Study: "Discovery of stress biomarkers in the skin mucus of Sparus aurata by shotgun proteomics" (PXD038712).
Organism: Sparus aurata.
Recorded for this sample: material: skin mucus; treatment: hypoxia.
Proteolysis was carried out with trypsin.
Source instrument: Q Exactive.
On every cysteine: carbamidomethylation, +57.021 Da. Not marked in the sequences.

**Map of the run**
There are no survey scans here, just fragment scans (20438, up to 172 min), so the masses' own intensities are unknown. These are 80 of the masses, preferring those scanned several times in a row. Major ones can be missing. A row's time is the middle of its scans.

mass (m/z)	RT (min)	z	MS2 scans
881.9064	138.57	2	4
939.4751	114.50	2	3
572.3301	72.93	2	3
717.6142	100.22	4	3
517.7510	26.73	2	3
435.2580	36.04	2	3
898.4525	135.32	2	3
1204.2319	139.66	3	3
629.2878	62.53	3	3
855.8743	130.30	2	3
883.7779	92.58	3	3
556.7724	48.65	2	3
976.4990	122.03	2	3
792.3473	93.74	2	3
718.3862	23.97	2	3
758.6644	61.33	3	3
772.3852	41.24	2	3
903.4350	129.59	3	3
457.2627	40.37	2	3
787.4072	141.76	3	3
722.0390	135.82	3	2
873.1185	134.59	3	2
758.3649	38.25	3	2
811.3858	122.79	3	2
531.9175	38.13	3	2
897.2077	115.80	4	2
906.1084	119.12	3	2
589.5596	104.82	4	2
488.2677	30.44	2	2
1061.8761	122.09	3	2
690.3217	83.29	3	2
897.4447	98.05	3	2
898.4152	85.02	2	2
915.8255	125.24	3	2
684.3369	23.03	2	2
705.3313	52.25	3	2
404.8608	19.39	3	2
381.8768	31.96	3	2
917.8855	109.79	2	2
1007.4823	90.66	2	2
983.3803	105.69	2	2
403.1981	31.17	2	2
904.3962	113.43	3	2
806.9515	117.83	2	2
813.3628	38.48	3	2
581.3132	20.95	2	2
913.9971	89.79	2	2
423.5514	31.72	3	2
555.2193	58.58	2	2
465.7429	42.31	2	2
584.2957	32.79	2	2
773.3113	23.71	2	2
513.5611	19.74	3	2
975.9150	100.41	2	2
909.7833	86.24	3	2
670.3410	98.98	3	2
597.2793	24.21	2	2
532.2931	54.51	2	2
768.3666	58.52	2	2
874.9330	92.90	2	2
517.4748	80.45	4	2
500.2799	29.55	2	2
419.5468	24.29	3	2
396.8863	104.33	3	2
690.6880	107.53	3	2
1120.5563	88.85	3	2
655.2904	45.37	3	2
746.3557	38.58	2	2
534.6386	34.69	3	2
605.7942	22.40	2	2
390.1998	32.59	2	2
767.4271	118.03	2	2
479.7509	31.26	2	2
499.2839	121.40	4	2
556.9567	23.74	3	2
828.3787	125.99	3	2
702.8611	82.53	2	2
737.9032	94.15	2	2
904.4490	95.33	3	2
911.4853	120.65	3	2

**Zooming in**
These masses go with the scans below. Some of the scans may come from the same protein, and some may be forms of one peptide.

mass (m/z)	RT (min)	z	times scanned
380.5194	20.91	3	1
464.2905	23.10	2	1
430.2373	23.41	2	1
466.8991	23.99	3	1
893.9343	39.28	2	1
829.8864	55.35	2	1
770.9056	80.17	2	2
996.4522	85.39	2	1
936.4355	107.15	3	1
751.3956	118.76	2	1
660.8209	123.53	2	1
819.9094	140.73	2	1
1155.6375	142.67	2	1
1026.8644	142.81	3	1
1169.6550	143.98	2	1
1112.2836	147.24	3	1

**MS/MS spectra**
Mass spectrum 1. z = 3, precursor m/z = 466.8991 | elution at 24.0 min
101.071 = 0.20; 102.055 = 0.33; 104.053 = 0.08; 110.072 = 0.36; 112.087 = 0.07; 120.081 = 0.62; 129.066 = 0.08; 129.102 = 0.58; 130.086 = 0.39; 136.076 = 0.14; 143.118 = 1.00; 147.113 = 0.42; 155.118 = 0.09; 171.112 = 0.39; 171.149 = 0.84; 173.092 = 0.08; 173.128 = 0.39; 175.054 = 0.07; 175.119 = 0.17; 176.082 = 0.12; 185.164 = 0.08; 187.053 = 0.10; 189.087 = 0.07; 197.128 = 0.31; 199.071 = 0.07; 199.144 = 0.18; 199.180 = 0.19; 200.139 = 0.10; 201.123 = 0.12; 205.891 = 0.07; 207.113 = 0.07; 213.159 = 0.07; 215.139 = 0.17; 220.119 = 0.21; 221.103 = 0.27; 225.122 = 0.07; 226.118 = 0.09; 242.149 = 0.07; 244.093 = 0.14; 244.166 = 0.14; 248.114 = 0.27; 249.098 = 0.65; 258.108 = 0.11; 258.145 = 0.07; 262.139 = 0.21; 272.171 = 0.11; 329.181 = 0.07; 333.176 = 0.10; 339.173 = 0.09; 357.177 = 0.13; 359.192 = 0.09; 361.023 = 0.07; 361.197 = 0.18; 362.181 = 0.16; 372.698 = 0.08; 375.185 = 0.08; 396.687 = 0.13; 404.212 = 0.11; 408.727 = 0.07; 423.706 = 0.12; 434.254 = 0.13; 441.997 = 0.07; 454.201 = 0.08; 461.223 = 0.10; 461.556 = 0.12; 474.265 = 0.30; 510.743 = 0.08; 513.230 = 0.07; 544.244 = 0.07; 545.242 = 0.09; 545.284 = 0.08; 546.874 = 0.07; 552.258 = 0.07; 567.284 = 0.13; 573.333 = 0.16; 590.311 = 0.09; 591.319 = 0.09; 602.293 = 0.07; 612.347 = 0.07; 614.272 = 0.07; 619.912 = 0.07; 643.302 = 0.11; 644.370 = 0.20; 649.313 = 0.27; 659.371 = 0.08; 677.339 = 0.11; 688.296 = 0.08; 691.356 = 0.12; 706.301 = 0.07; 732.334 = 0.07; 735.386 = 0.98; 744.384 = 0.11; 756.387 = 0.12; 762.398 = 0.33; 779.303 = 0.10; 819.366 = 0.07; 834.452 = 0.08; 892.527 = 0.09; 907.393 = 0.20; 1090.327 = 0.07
Leading candidate: QHLLDDNERMK
Estimated confidence: 99%
From: Desmoplakin b (LOC115591463, A0A671W225)
Annotated peaks: 101.071 -> a1; 102.055 -> E immonium; 104.053 -> M immonium; 110.072 -> H immonium; 112.087 -> R-NH3 immonium; 129.102 -> y1-H2O; 130.086 -> y1-NH3; 147.113 -> y1; 248.114 -> b2-H2O; 249.098 -> b2-NH3; 339.173 -> y5++; 361.197 -> b3-H2O; 362.181 -> b3-NH3; 396.687 -> y6++; 434.254 -> y3; 454.201 -> y7++; 461.223 -> precursor-NH3+++; 461.556 -> precursor-NH3+++ M+1; 510.743 -> y8++; 545.284 -> y4-H2O; 567.284 -> y9++; 677.339 -> y5; 819.366 -> b7-NH3; 907.393 -> y7
Probable second peptide in the scan: KAEQEGIAVTTPR, 3+, precursor 467.26. Ions: 175.119 -> y1; 200.139 -> b2; 272.171 -> y2; 329.181 -> b3; 474.265 -> y4; 573.333 -> y5; 643.302 -> b6; 644.370 -> y6; 756.387 -> b7

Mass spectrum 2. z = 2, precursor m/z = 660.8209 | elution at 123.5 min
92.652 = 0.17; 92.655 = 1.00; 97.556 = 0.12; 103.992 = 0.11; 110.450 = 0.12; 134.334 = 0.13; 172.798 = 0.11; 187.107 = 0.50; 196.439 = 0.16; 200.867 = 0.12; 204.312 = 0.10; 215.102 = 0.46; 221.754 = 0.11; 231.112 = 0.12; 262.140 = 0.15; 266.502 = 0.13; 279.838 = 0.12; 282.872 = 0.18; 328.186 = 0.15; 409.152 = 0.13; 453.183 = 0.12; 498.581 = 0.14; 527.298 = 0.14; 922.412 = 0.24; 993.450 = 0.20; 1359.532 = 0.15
Leading candidate: DVLASMEAELDK
Estimated confidence: 90%
From: Desmoplakin b (LOC115591463, A0A671W225)
Annotated peaks: 187.107 -> a2; 215.102 -> b2; 262.140 -> y2; 328.186 -> b3; 922.412 -> y8; 993.450 -> y9

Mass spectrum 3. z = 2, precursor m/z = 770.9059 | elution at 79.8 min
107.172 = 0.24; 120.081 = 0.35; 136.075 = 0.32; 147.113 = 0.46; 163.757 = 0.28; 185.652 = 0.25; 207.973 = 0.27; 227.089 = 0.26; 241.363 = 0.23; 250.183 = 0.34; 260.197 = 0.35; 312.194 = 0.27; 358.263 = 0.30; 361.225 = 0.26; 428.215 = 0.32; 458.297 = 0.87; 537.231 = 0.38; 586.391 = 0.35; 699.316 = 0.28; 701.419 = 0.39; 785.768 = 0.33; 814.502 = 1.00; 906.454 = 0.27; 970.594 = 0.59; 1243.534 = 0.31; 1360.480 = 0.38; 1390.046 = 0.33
Leading candidate: [Gln->pyro-Glu]-QLADCGVLDKPTLK
Estimated confidence: 99%
From: Desmoplakin b (LOC115591463, A0A671W225)
Annotated peaks: 147.113 -> y1; 260.197 -> y2; 312.194 -> internal PTL; 458.297 -> y4; 586.391 -> y5; 701.419 -> y6; 814.502 -> y7; 970.594 -> y9

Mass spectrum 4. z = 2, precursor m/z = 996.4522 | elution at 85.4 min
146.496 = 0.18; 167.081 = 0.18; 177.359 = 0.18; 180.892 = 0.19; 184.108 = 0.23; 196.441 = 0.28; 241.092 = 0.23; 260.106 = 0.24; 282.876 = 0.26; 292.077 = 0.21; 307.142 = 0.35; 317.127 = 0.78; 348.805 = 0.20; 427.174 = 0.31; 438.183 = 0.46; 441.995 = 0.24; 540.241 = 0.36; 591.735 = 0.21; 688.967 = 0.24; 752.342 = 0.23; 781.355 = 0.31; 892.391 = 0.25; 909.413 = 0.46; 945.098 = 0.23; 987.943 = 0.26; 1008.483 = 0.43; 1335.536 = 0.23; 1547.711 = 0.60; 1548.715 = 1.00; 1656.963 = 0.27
Leading candidate: QMGQPNDNVVQTLEMCK
Estimated confidence: 99%
From: Desmoplakin b (LOC115591463, A0A671W225)
Annotated peaks: 260.106 -> b2; 292.077 -> internal MC; 307.142 -> y2; 317.127 -> b3; 427.174 -> b4-H2O; 438.183 -> y3; 540.241 -> internal PNDNV; 781.355 -> y6; 892.391 -> y7-NH3; 909.413 -> y7; 987.943 -> precursor-NH3++; 1008.483 -> y8; 1547.711 -> y13; 1548.715 -> y13 M+1

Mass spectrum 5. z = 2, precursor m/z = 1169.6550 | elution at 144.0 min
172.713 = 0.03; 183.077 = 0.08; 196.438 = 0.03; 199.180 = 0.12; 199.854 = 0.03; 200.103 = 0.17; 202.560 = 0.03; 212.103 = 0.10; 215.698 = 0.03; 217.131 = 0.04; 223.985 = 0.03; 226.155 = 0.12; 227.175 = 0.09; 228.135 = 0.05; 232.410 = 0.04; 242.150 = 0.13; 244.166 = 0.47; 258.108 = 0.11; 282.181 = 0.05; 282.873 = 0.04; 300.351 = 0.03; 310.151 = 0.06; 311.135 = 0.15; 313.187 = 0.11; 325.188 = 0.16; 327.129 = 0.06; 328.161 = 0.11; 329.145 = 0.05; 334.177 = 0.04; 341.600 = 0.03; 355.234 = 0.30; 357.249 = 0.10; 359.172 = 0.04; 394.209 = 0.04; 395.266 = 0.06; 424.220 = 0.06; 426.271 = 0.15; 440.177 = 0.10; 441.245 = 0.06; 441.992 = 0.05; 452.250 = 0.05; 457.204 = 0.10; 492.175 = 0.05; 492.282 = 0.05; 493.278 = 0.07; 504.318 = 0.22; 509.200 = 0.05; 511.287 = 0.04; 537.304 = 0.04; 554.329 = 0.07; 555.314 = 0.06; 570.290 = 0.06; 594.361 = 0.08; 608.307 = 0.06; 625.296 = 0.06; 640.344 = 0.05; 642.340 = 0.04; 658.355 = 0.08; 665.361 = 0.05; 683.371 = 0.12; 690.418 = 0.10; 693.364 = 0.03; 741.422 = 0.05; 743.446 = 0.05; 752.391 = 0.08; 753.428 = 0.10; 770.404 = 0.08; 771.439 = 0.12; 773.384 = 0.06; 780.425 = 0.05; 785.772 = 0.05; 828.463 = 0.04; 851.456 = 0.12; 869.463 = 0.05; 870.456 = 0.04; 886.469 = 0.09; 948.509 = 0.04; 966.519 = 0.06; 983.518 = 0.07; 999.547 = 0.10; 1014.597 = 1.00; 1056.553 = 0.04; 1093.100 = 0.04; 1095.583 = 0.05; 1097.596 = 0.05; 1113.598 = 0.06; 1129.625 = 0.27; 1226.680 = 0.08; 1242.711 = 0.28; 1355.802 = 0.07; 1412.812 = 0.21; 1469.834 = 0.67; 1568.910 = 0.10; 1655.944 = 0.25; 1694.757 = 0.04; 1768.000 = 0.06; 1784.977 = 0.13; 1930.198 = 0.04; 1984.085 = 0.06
Leading candidate: LLQAQESVGGILDPNLSVFLPK
Estimated confidence: 99%
From: Desmoplakin b (LOC115591463, A0A671W225)
Annotated peaks: 199.180 -> a2; 200.103 -> internal QA; 212.103 -> internal PN; 226.155 -> y2-H2O; 227.175 -> b2; 228.135 -> internal NL; 242.150 -> internal LQ; 244.166 -> y2; 258.108 -> internal QE; 311.135 -> internal AQE-H2O; 313.187 -> internal LQA; 325.188 -> internal PNL; 327.129 -> internal DPN; 328.161 -> internal QAQ; 329.145 -> internal AQE; 334.177 -> internal SVF; 355.234 -> b3; 357.249 -> y3; 426.271 -> b4; 441.245 -> internal LQAQ; 457.204 -> internal QAQE; 504.318 -> y4; 511.287 -> internal PNLSV; 537.304 -> b5-NH3; 554.329 -> b5; 658.355 -> internal PNLSVF; 665.361 -> b6-H2O; 683.371 -> b6; 690.418 -> y6; 752.391 -> b7-H2O; 770.404 -> b7; 851.456 -> b8-H2O; 948.509 -> y18-NH3++; 983.518 -> b10; 1014.597 -> y9; 1129.625 -> y10; 1242.711 -> y11; 1355.802 -> y12; 1412.812 -> y13; 1469.834 -> y14; 1568.910 -> y15; 1655.944 -> y16; 1784.977 -> y17; 1984.085 -> y19

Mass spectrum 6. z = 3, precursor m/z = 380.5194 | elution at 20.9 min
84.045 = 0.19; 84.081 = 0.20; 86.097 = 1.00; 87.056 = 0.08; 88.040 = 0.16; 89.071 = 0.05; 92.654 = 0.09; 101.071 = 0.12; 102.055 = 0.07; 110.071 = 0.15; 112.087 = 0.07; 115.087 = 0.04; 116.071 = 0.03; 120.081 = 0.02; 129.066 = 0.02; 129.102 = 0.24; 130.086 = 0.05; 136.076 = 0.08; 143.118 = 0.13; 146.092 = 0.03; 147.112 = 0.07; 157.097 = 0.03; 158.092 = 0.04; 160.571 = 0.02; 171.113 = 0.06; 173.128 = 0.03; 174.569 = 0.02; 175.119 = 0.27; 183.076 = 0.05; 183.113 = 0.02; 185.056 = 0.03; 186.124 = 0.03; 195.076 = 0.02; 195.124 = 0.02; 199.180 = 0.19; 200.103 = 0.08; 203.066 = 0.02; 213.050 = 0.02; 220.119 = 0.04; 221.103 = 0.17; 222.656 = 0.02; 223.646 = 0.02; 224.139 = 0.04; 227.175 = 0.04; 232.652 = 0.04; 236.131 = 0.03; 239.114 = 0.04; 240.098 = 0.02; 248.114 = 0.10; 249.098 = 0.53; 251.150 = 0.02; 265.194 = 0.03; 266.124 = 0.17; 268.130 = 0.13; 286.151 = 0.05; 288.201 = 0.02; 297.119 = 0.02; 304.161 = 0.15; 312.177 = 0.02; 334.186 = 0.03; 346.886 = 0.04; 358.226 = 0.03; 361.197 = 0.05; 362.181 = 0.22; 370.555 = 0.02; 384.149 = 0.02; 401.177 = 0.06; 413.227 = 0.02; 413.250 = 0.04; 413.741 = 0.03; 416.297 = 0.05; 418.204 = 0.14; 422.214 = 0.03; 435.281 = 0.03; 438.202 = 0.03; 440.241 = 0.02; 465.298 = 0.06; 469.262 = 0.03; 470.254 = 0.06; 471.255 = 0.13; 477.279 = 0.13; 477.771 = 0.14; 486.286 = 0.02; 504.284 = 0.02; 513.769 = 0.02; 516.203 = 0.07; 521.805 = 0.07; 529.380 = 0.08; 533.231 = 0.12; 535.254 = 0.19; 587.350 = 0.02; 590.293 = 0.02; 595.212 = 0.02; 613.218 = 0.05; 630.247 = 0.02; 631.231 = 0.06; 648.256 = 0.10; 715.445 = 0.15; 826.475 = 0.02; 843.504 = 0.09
Against scan 1, the neutral mass is about 259.14 Da lighter. Moved by the same mass: that scan's y3 to 175.119 (y1 here), y5 to 418.204 (y3 here), y7 to 648.256 (y5 here).
Leading candidate: QHLLDDNER
Estimated confidence: 99%
From: Desmoplakin b (LOC115591463, A0A671W225)
Annotated peaks: 84.045 -> E-H2O immonium; 86.097 -> L/I immonium; 87.056 -> N immonium; 88.040 -> D immonium; 101.071 -> a1; 102.055 -> E immonium; 110.071 -> H immonium; 112.087 -> R-NH3 immonium; 158.092 -> y1-NH3; 175.119 -> y1; 199.180 -> internal LL-CO; 227.175 -> internal LL; 248.114 -> b2-H2O; 249.098 -> b2-NH3; 251.150 -> internal HL; 266.124 -> b2; 286.151 -> y2-H2O; 304.161 -> y2; 361.197 -> b3-H2O; 362.181 -> b3-NH3; 401.177 -> y3-NH3; 418.204 -> y3; 516.203 -> y4-NH3; 533.231 -> y4; 590.293 -> b5-NH3; 630.247 -> y5-H2O; 631.231 -> y5-NH3; 648.256 -> y5
Probable second peptide in the scan: VAQQGELLRK, 3+, precursor 381.23. Ions: 147.112 -> y1; 171.113 -> b2; 416.297 -> y3; 529.380 -> y4; 715.445 -> y6; 843.504 -> y7

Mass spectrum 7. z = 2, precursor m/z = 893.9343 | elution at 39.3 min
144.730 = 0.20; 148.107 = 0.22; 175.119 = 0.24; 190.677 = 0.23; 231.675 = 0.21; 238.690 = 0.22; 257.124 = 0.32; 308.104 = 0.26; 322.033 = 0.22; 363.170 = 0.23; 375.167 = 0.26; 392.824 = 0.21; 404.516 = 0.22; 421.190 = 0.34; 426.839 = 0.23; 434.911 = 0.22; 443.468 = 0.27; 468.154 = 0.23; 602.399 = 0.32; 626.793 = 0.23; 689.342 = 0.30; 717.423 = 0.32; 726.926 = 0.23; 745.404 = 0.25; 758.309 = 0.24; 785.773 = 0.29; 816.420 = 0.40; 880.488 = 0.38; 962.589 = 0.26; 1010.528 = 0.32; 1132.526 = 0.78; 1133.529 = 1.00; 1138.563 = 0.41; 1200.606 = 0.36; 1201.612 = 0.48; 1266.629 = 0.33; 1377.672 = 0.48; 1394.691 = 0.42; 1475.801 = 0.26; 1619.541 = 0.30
Leading candidate: YTQQQEEYDSVLRK
Estimated confidence: 90%
From: Desmoplakin b (LOC115591463, A0A671W225)
Annotated peaks: 375.167 -> b3-H2O; 602.399 -> y5; 689.342 -> y11-NH3++; 717.423 -> y6; 880.488 -> y7; 1138.563 -> y9; 1266.629 -> y10; 1377.672 -> y11-NH3; 1394.691 -> y11

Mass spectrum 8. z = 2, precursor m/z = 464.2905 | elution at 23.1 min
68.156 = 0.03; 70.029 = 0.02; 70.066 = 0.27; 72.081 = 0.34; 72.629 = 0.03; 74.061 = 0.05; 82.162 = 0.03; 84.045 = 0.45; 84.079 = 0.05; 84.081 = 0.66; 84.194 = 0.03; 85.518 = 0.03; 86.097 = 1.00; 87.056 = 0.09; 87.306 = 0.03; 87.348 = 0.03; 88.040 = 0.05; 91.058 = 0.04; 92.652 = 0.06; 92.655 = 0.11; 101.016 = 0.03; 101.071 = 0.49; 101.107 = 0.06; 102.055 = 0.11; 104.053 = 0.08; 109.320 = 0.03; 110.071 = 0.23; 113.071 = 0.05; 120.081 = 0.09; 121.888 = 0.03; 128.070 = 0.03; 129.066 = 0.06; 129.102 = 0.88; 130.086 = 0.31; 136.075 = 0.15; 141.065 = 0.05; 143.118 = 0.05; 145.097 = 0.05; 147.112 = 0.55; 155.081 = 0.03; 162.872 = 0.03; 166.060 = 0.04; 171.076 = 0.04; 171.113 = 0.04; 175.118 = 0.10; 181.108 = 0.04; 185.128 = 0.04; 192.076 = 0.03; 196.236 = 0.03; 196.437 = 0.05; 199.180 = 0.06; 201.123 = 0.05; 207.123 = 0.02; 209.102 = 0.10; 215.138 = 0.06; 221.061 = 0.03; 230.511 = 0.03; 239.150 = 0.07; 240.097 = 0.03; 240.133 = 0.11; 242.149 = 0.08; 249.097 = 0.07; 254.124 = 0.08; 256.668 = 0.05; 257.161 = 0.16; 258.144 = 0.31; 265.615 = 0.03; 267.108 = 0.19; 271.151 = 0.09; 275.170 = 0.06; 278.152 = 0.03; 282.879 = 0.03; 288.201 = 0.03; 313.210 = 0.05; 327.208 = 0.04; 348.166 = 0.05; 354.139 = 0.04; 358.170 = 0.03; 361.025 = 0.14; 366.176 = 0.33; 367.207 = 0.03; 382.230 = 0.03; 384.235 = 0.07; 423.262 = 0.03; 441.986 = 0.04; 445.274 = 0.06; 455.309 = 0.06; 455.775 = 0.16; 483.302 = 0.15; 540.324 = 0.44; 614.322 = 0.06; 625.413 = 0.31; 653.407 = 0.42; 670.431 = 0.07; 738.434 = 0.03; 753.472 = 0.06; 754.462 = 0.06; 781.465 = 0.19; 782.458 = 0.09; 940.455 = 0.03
Leading candidate: NRLVGLQK
Estimated confidence: 98%
From: Desmoplakin b (LOC115591463, A0A671W225)
Annotated peaks: 72.081 -> V immonium; 84.045 -> Q-NH3 immonium; 84.081 -> K-NH3 immonium; 86.097 -> L/I immonium; 87.056 -> a1; 101.071 -> Q immonium; 101.107 -> K immonium; 129.102 -> y1-H2O; 130.086 -> y1-NH3; 147.112 -> y1; 254.124 -> b2-NH3; 257.161 -> y2-H2O; 258.144 -> y2-NH3; 271.151 -> b2; 275.170 -> y2; 327.208 -> b6++; 367.207 -> b3-NH3; 382.230 -> b7-H2O++; 384.235 -> b3; 445.274 -> y4; 455.309 -> a4; 455.775 -> precursor-NH3++; 483.302 -> b4; 540.324 -> b5; 625.413 -> a6; 653.407 -> b6; 753.472 -> a7; 781.465 -> b7

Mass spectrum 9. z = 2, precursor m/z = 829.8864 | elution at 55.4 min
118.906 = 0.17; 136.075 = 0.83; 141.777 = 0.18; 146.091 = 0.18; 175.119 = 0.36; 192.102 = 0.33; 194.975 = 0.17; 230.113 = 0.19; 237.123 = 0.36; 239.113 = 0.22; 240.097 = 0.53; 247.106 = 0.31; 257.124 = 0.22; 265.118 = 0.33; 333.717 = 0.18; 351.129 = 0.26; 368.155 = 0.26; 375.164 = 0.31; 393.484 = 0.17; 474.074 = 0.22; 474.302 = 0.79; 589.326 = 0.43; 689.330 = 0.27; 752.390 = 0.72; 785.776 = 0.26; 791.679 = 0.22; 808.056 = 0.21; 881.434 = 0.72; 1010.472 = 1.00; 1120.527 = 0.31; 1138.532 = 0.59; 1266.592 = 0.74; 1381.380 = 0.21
Compared with scan 7, the neutral mass is about 128.10 Da lighter. Moved by the same mass: scan 7's y5 to 474.302 (y4 here), y6 to 589.326 (y5 here), y7 to 752.390 (y6 here), y9 to 1010.472 (y8 here), y10 to 1138.532 (y9 here).
Leading candidate: YTQQQEEYDSVLR
Estimated confidence: 99%
From: Desmoplakin b (LOC115591463, A0A671W225)
Annotated peaks: 136.075 -> Y immonium; 175.119 -> y1; 230.113 -> internal TQ; 237.123 -> a2; 247.106 -> b2-H2O; 257.124 -> internal QQ; 265.118 -> b2; 375.164 -> b3-H2O; 474.302 -> y4; 589.326 -> y5; 752.390 -> y6; 881.434 -> y7; 1010.472 -> y8; 1120.527 -> y9-H2O; 1138.532 -> y9; 1266.592 -> y10

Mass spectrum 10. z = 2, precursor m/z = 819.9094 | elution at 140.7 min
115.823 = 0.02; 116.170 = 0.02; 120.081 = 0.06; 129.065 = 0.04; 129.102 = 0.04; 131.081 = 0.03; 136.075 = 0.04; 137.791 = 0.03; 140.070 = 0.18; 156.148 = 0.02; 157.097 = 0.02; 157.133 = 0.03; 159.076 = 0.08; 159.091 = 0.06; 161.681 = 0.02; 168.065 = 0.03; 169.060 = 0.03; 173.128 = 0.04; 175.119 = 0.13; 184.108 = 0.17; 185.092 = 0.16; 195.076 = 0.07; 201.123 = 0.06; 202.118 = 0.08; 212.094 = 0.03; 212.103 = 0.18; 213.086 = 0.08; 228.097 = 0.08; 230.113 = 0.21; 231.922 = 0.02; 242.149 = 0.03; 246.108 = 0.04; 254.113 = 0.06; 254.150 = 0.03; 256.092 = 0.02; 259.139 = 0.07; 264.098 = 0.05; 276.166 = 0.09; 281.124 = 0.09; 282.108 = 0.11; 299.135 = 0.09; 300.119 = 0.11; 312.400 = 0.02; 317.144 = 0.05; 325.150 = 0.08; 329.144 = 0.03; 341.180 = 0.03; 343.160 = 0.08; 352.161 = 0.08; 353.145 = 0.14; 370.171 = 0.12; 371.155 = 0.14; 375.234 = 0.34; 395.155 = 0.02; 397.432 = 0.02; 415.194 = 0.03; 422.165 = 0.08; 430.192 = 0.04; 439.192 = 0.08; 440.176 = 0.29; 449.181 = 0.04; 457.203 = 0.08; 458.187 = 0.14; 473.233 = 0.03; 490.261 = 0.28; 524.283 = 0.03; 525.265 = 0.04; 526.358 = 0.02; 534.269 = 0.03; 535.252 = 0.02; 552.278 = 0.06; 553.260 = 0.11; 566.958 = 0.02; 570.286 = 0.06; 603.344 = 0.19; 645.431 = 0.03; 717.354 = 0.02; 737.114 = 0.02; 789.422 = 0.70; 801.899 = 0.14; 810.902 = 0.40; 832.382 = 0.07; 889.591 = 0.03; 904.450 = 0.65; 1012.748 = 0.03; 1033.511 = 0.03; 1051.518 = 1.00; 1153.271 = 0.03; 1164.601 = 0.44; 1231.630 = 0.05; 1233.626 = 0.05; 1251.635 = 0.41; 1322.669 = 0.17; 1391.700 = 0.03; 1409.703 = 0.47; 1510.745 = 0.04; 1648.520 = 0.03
Leading candidate: QTSASLFDWIDVTR
Estimated confidence: 99%
From: Desmoplakin b (LOC115591463, A0A671W225)
Annotated peaks: 120.081 -> F immonium; 131.081 -> internal SA-CO; 159.076 -> internal SA; 159.091 -> W immonium; 173.128 -> internal SL-CO; 175.119 -> y1; 201.123 -> internal SL; 202.118 -> a2; 212.103 -> b2-H2O; 213.086 -> b2-NH3; 228.097 -> internal SAS-H2O; 230.113 -> b2; 246.108 -> internal SAS; 259.139 -> y2-NH3; 276.166 -> y2; 299.135 -> b3-H2O; 300.119 -> b3-NH3; 317.144 -> b3; 370.171 -> b4-H2O; 371.155 -> b4-NH3; 375.234 -> y3; 415.194 -> internal DWI; 449.181 -> internal FDW; 457.203 -> b5-H2O; 458.187 -> b5-NH3; 473.233 -> y4-NH3; 490.261 -> y4; 570.286 -> b6-H2O; 603.344 -> y5; 717.354 -> b7-H2O; 789.422 -> y6; 810.902 -> precursor-H2O++; 832.382 -> b8-H2O; 904.450 -> y7; 1033.511 -> y8-H2O; 1051.518 -> y8; 1164.601 -> y9; 1233.626 -> y10-H2O; 1251.635 -> y10; 1322.669 -> y11; 1391.700 -> y12-H2O; 1409.703 -> y12; 1510.745 -> y13

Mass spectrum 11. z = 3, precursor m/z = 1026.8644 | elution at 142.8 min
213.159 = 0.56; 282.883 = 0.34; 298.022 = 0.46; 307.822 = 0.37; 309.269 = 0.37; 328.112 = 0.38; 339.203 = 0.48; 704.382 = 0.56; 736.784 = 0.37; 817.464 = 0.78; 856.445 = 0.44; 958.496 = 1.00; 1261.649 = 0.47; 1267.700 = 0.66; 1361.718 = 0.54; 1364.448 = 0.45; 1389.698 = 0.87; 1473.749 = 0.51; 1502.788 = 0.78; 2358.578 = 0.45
Leading candidate: SLEEAVARYQLELSQSQDTLLSIEEVK
Estimated confidence: 60%
From: Desmoplakin b (LOC115591463, A0A671W225), if the peptide is right
Annotated peaks: 704.382 -> y6; 817.464 -> y7; 856.445 -> b8; 1361.718 -> y12; 1389.698 -> b12; 1502.788 -> b13

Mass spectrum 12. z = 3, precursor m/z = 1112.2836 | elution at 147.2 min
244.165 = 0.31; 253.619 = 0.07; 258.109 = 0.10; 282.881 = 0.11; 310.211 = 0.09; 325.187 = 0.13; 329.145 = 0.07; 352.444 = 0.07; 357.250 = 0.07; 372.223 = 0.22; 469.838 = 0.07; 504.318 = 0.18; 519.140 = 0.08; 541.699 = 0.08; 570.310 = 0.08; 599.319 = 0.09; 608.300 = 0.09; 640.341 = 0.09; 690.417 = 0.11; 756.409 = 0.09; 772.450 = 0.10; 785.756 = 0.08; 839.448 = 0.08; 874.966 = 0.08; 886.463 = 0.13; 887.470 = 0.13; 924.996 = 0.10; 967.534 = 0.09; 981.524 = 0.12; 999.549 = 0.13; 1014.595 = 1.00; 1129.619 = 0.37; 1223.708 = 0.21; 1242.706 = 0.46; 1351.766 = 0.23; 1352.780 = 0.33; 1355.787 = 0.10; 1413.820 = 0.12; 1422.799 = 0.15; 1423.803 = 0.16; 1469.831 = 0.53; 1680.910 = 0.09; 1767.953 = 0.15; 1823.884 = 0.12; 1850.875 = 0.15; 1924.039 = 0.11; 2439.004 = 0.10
Relative to scan 5, this peptide measures about 996.53 Da heavier. The peaks in common include scan 5's y3, y4, y6, y9, y10, y11, y12 and y14. Moved by the same mass: that scan's b2 to 1223.708 (b12 here), b3 to 1351.766 (b13 here), b4 to 1422.799 (b14 here).
Leading candidate: GLIDGTNGLRLLQAQESVGGILDPNLSVFLPK
Estimated confidence: 90%
From: Desmoplakin b (LOC115591463, A0A671W225)
Annotated peaks: 244.165 -> y2; 258.109 -> internal QE; 325.187 -> internal PNL; 329.145 -> internal AQE; 357.250 -> y3; 504.318 -> y4; 690.417 -> y6; 874.966 -> b17-H2O++; 924.996 -> b18-NH3++; 981.524 -> b20-H2O++; 1014.595 -> y9; 1129.619 -> y10; 1223.708 -> b12; 1242.706 -> y11; 1351.766 -> b13; 1352.780 -> b13 M+1; 1355.787 -> y12; 1422.799 -> b14; 1423.803 -> b14 M+1; 1469.831 -> y14; 1767.953 -> y17-NH3

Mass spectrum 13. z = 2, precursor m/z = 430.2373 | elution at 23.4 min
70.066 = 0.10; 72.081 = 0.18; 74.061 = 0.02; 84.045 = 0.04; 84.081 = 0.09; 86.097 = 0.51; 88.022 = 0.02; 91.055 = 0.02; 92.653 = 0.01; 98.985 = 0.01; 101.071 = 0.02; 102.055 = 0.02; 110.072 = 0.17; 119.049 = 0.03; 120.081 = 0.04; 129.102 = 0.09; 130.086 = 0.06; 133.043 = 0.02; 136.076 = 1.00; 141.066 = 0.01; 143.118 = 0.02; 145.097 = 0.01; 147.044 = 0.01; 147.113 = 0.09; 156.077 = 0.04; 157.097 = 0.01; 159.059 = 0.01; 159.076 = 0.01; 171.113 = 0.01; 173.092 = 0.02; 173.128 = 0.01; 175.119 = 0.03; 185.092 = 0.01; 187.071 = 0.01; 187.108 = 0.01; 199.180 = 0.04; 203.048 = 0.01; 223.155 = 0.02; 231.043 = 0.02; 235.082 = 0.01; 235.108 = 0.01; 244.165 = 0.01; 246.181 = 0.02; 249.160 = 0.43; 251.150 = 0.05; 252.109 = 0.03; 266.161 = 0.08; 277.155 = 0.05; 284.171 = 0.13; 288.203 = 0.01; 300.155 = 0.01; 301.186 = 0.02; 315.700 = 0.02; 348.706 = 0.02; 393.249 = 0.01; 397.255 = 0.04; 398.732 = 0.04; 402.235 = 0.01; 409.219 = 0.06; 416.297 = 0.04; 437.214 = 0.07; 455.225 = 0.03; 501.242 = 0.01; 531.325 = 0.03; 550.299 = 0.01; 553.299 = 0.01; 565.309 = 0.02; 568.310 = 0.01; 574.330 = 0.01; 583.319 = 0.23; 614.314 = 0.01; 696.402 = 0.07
Leading candidate: YLGELHK
Estimated confidence: 95%
From: Desmoplakin b (LOC115591463, A0A671W225)
Annotated peaks: 84.045 -> E-H2O immonium; 84.081 -> K-NH3 immonium; 86.097 -> L/I immonium; 102.055 -> E immonium; 110.072 -> H immonium; 129.102 -> y1-H2O; 130.086 -> y1-NH3; 136.076 -> Y immonium; 143.118 -> internal LG-CO; 147.113 -> y1; 159.076 -> internal GE-CO; 171.113 -> internal LG; 187.071 -> internal GE; 223.155 -> internal LH-CO; 249.160 -> a2; 251.150 -> internal LH; 266.161 -> y2-H2O; 277.155 -> b2; 284.171 -> y2; 300.155 -> internal LGE; 348.706 -> y6++; 397.255 -> y3; 437.214 -> internal GELH; 565.309 -> y5-H2O; 583.319 -> y5; 696.402 -> y6

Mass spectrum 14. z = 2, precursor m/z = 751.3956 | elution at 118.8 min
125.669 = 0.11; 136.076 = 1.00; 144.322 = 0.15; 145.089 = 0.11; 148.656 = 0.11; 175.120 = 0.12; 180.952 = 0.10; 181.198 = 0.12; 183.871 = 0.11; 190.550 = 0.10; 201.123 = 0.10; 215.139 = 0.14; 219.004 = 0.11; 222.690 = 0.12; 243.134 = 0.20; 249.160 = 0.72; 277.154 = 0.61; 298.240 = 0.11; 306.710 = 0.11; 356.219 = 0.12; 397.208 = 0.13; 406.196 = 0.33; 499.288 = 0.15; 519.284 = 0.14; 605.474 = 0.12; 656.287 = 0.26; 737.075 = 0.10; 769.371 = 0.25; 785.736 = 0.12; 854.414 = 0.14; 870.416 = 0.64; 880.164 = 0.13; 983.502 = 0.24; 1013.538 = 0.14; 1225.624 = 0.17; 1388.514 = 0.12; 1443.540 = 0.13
Leading candidate: YLELLTLSGDYSK
Estimated confidence: 99%
From: Desmoplakin b (LOC115591463, A0A671W225)
Annotated peaks: 136.076 -> Y immonium; 201.123 -> internal LS; 215.139 -> internal LT; 243.134 -> internal LE; 249.160 -> a2; 277.154 -> b2; 356.219 -> internal LEL; 397.208 -> y3; 406.196 -> b3; 519.284 -> b4; 656.287 -> y6; 769.371 -> y7; 870.416 -> y8; 983.502 -> y9; 1225.624 -> y11

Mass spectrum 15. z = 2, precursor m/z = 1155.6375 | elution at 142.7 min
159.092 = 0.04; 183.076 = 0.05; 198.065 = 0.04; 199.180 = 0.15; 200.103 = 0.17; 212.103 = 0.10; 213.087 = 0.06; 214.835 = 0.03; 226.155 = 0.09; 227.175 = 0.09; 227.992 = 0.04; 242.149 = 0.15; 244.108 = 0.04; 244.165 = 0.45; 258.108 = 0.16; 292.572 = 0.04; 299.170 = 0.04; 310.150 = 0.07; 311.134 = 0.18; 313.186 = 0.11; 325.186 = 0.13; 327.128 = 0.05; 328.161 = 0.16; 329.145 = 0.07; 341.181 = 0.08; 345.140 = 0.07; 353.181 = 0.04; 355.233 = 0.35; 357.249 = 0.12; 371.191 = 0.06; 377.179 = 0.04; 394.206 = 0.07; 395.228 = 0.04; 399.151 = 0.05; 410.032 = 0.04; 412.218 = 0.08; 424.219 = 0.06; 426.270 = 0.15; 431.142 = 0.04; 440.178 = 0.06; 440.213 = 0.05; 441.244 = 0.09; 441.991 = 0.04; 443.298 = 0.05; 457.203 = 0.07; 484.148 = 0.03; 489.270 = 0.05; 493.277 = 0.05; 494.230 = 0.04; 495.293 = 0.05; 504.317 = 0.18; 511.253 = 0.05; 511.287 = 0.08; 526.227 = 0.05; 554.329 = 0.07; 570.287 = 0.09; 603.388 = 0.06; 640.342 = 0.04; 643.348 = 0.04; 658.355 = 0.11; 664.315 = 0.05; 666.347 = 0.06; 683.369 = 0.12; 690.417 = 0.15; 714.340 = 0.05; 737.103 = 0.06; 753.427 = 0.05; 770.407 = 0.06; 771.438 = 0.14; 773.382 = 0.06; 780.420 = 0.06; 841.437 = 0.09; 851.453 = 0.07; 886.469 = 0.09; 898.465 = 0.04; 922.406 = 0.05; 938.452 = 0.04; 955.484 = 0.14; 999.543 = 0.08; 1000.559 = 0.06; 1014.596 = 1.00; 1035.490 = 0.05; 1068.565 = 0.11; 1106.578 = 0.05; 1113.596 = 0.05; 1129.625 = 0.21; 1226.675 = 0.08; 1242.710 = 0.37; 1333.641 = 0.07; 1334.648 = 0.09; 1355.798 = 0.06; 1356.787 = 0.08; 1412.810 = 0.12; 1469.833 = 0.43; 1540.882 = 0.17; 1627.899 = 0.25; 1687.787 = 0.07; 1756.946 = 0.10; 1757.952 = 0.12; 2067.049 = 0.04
Leading candidate: LLQAQESAGGILDPNLSVFLPK
Estimated confidence: 99%
From: Desmoplakin b (LOC115591463, A0A671W225)
Annotated peaks: 199.180 -> a2; 200.103 -> internal QA; 212.103 -> internal PN; 213.087 -> internal DP; 226.155 -> y2-H2O; 227.175 -> b2; 242.149 -> internal LQ; 244.165 -> y2; 258.108 -> internal QE; 299.170 -> internal AGGI; 311.134 -> internal AQE-H2O; 313.186 -> internal LQA; 325.186 -> internal PNL; 327.128 -> internal DPN; 328.161 -> internal QAQ; 329.145 -> internal AQE; 345.140 -> internal QES; 355.233 -> b3; 357.249 -> y3; 412.218 -> internal PNLS; 426.270 -> b4; 440.213 -> internal LDPN; 441.244 -> internal LQAQ; 457.203 -> internal QAQE; 504.317 -> y4; 511.287 -> internal PNLSV; 554.329 -> b5; 603.388 -> y5; 658.355 -> internal PNLSVF; 666.347 -> b6-NH3; 683.369 -> b6; 690.417 -> y6; 770.407 -> b7; 841.437 -> b8; 898.465 -> b9; 938.452 -> b10-NH3; 955.484 -> b10; 1014.596 -> y9; 1068.565 -> b11; 1129.625 -> y10; 1242.710 -> y11; 1355.798 -> y12; 1412.810 -> y13; 1469.833 -> y14; 1540.882 -> y15; 1627.899 -> y16; 1756.946 -> y17; 1757.952 -> y17 M+1

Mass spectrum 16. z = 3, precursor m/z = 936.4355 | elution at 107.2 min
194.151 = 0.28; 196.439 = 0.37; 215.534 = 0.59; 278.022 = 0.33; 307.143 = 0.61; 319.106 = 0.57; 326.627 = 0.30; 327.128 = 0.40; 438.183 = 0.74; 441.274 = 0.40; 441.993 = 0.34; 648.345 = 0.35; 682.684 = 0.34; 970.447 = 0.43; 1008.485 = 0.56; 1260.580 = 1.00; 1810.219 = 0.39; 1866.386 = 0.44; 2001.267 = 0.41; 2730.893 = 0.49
Relative to scan 4, the neutral mass is about 815.39 Da heavier. Shared peaks include that scan's y2, y3 and y8.
Leading candidate: SCAIDLRQMGQPNDNVVQTLEMCK
Estimated confidence: 60%
From: Desmoplakin b (LOC115591463, A0A671W225), if the peptide is right
Annotated peaks: 307.143 -> y2; 319.106 -> b3; 327.128 -> internal PND; 438.183 -> y3; 1008.485 -> y8; 1260.580 -> b11

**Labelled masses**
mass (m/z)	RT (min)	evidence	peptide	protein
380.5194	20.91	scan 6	QHLLDDNER	Desmoplakin b (A0A671W225)
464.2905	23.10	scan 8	NRLVGLQK	Desmoplakin b (A0A671W225)
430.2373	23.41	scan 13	YLGELHK	Desmoplakin b (A0A671W225)
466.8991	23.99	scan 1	QHLLDDNERMK	Desmoplakin b (A0A671W225)
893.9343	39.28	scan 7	YTQQQEEYDSVLRK	Desmoplakin b (A0A671W225)
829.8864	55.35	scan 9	YTQQQEEYDSVLR	Desmoplakin b (A0A671W225)
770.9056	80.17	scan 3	[Gln->pyro-Glu]-QLADCGVLDKPTLK	Desmoplakin b (A0A671W225)
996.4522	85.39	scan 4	QMGQPNDNVVQTLEMCK	Desmoplakin b (A0A671W225)
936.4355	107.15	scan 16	SCAIDLRQMGQPNDNVVQTLEMCK (uncertain)	Desmoplakin b (A0A671W225), if the peptide is right
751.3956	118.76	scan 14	YLELLTLSGDYSK	Desmoplakin b (A0A671W225)
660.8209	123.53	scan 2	DVLASMEAELDK	Desmoplakin b (A0A671W225)
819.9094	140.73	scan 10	QTSASLFDWIDVTR	Desmoplakin b (A0A671W225)
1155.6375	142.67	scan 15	LLQAQESAGGILDPNLSVFLPK	Desmoplakin b (A0A671W225)
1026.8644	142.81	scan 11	SLEEAVARYQLELSQSQDTLLSIEEVK (uncertain)	Desmoplakin b (A0A671W225), if the peptide is right
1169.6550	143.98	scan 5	LLQAQESVGGILDPNLSVFLPK	Desmoplakin b (A0A671W225)
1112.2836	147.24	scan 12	GLIDGTNGLRLLQAQESVGGILDPNLSVFLPK	Desmoplakin b (A0A671W225)

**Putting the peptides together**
- Scans 1, 2, 3, 4, 5, 6, 7, 8, 9, 10, 12, 13, 14 and 15: 14 peptides of Desmoplakin b (LOC115591463, A0A671W225). These scans cover residues 160-176, 918-929, 988-1001, 1098-1117, 1227-1240, 1347-1357, 1411-1418, 1712-1725, 2090-2121 and 2343-2364 of its 4676 residues. Scans 11 and 16 may belong here too.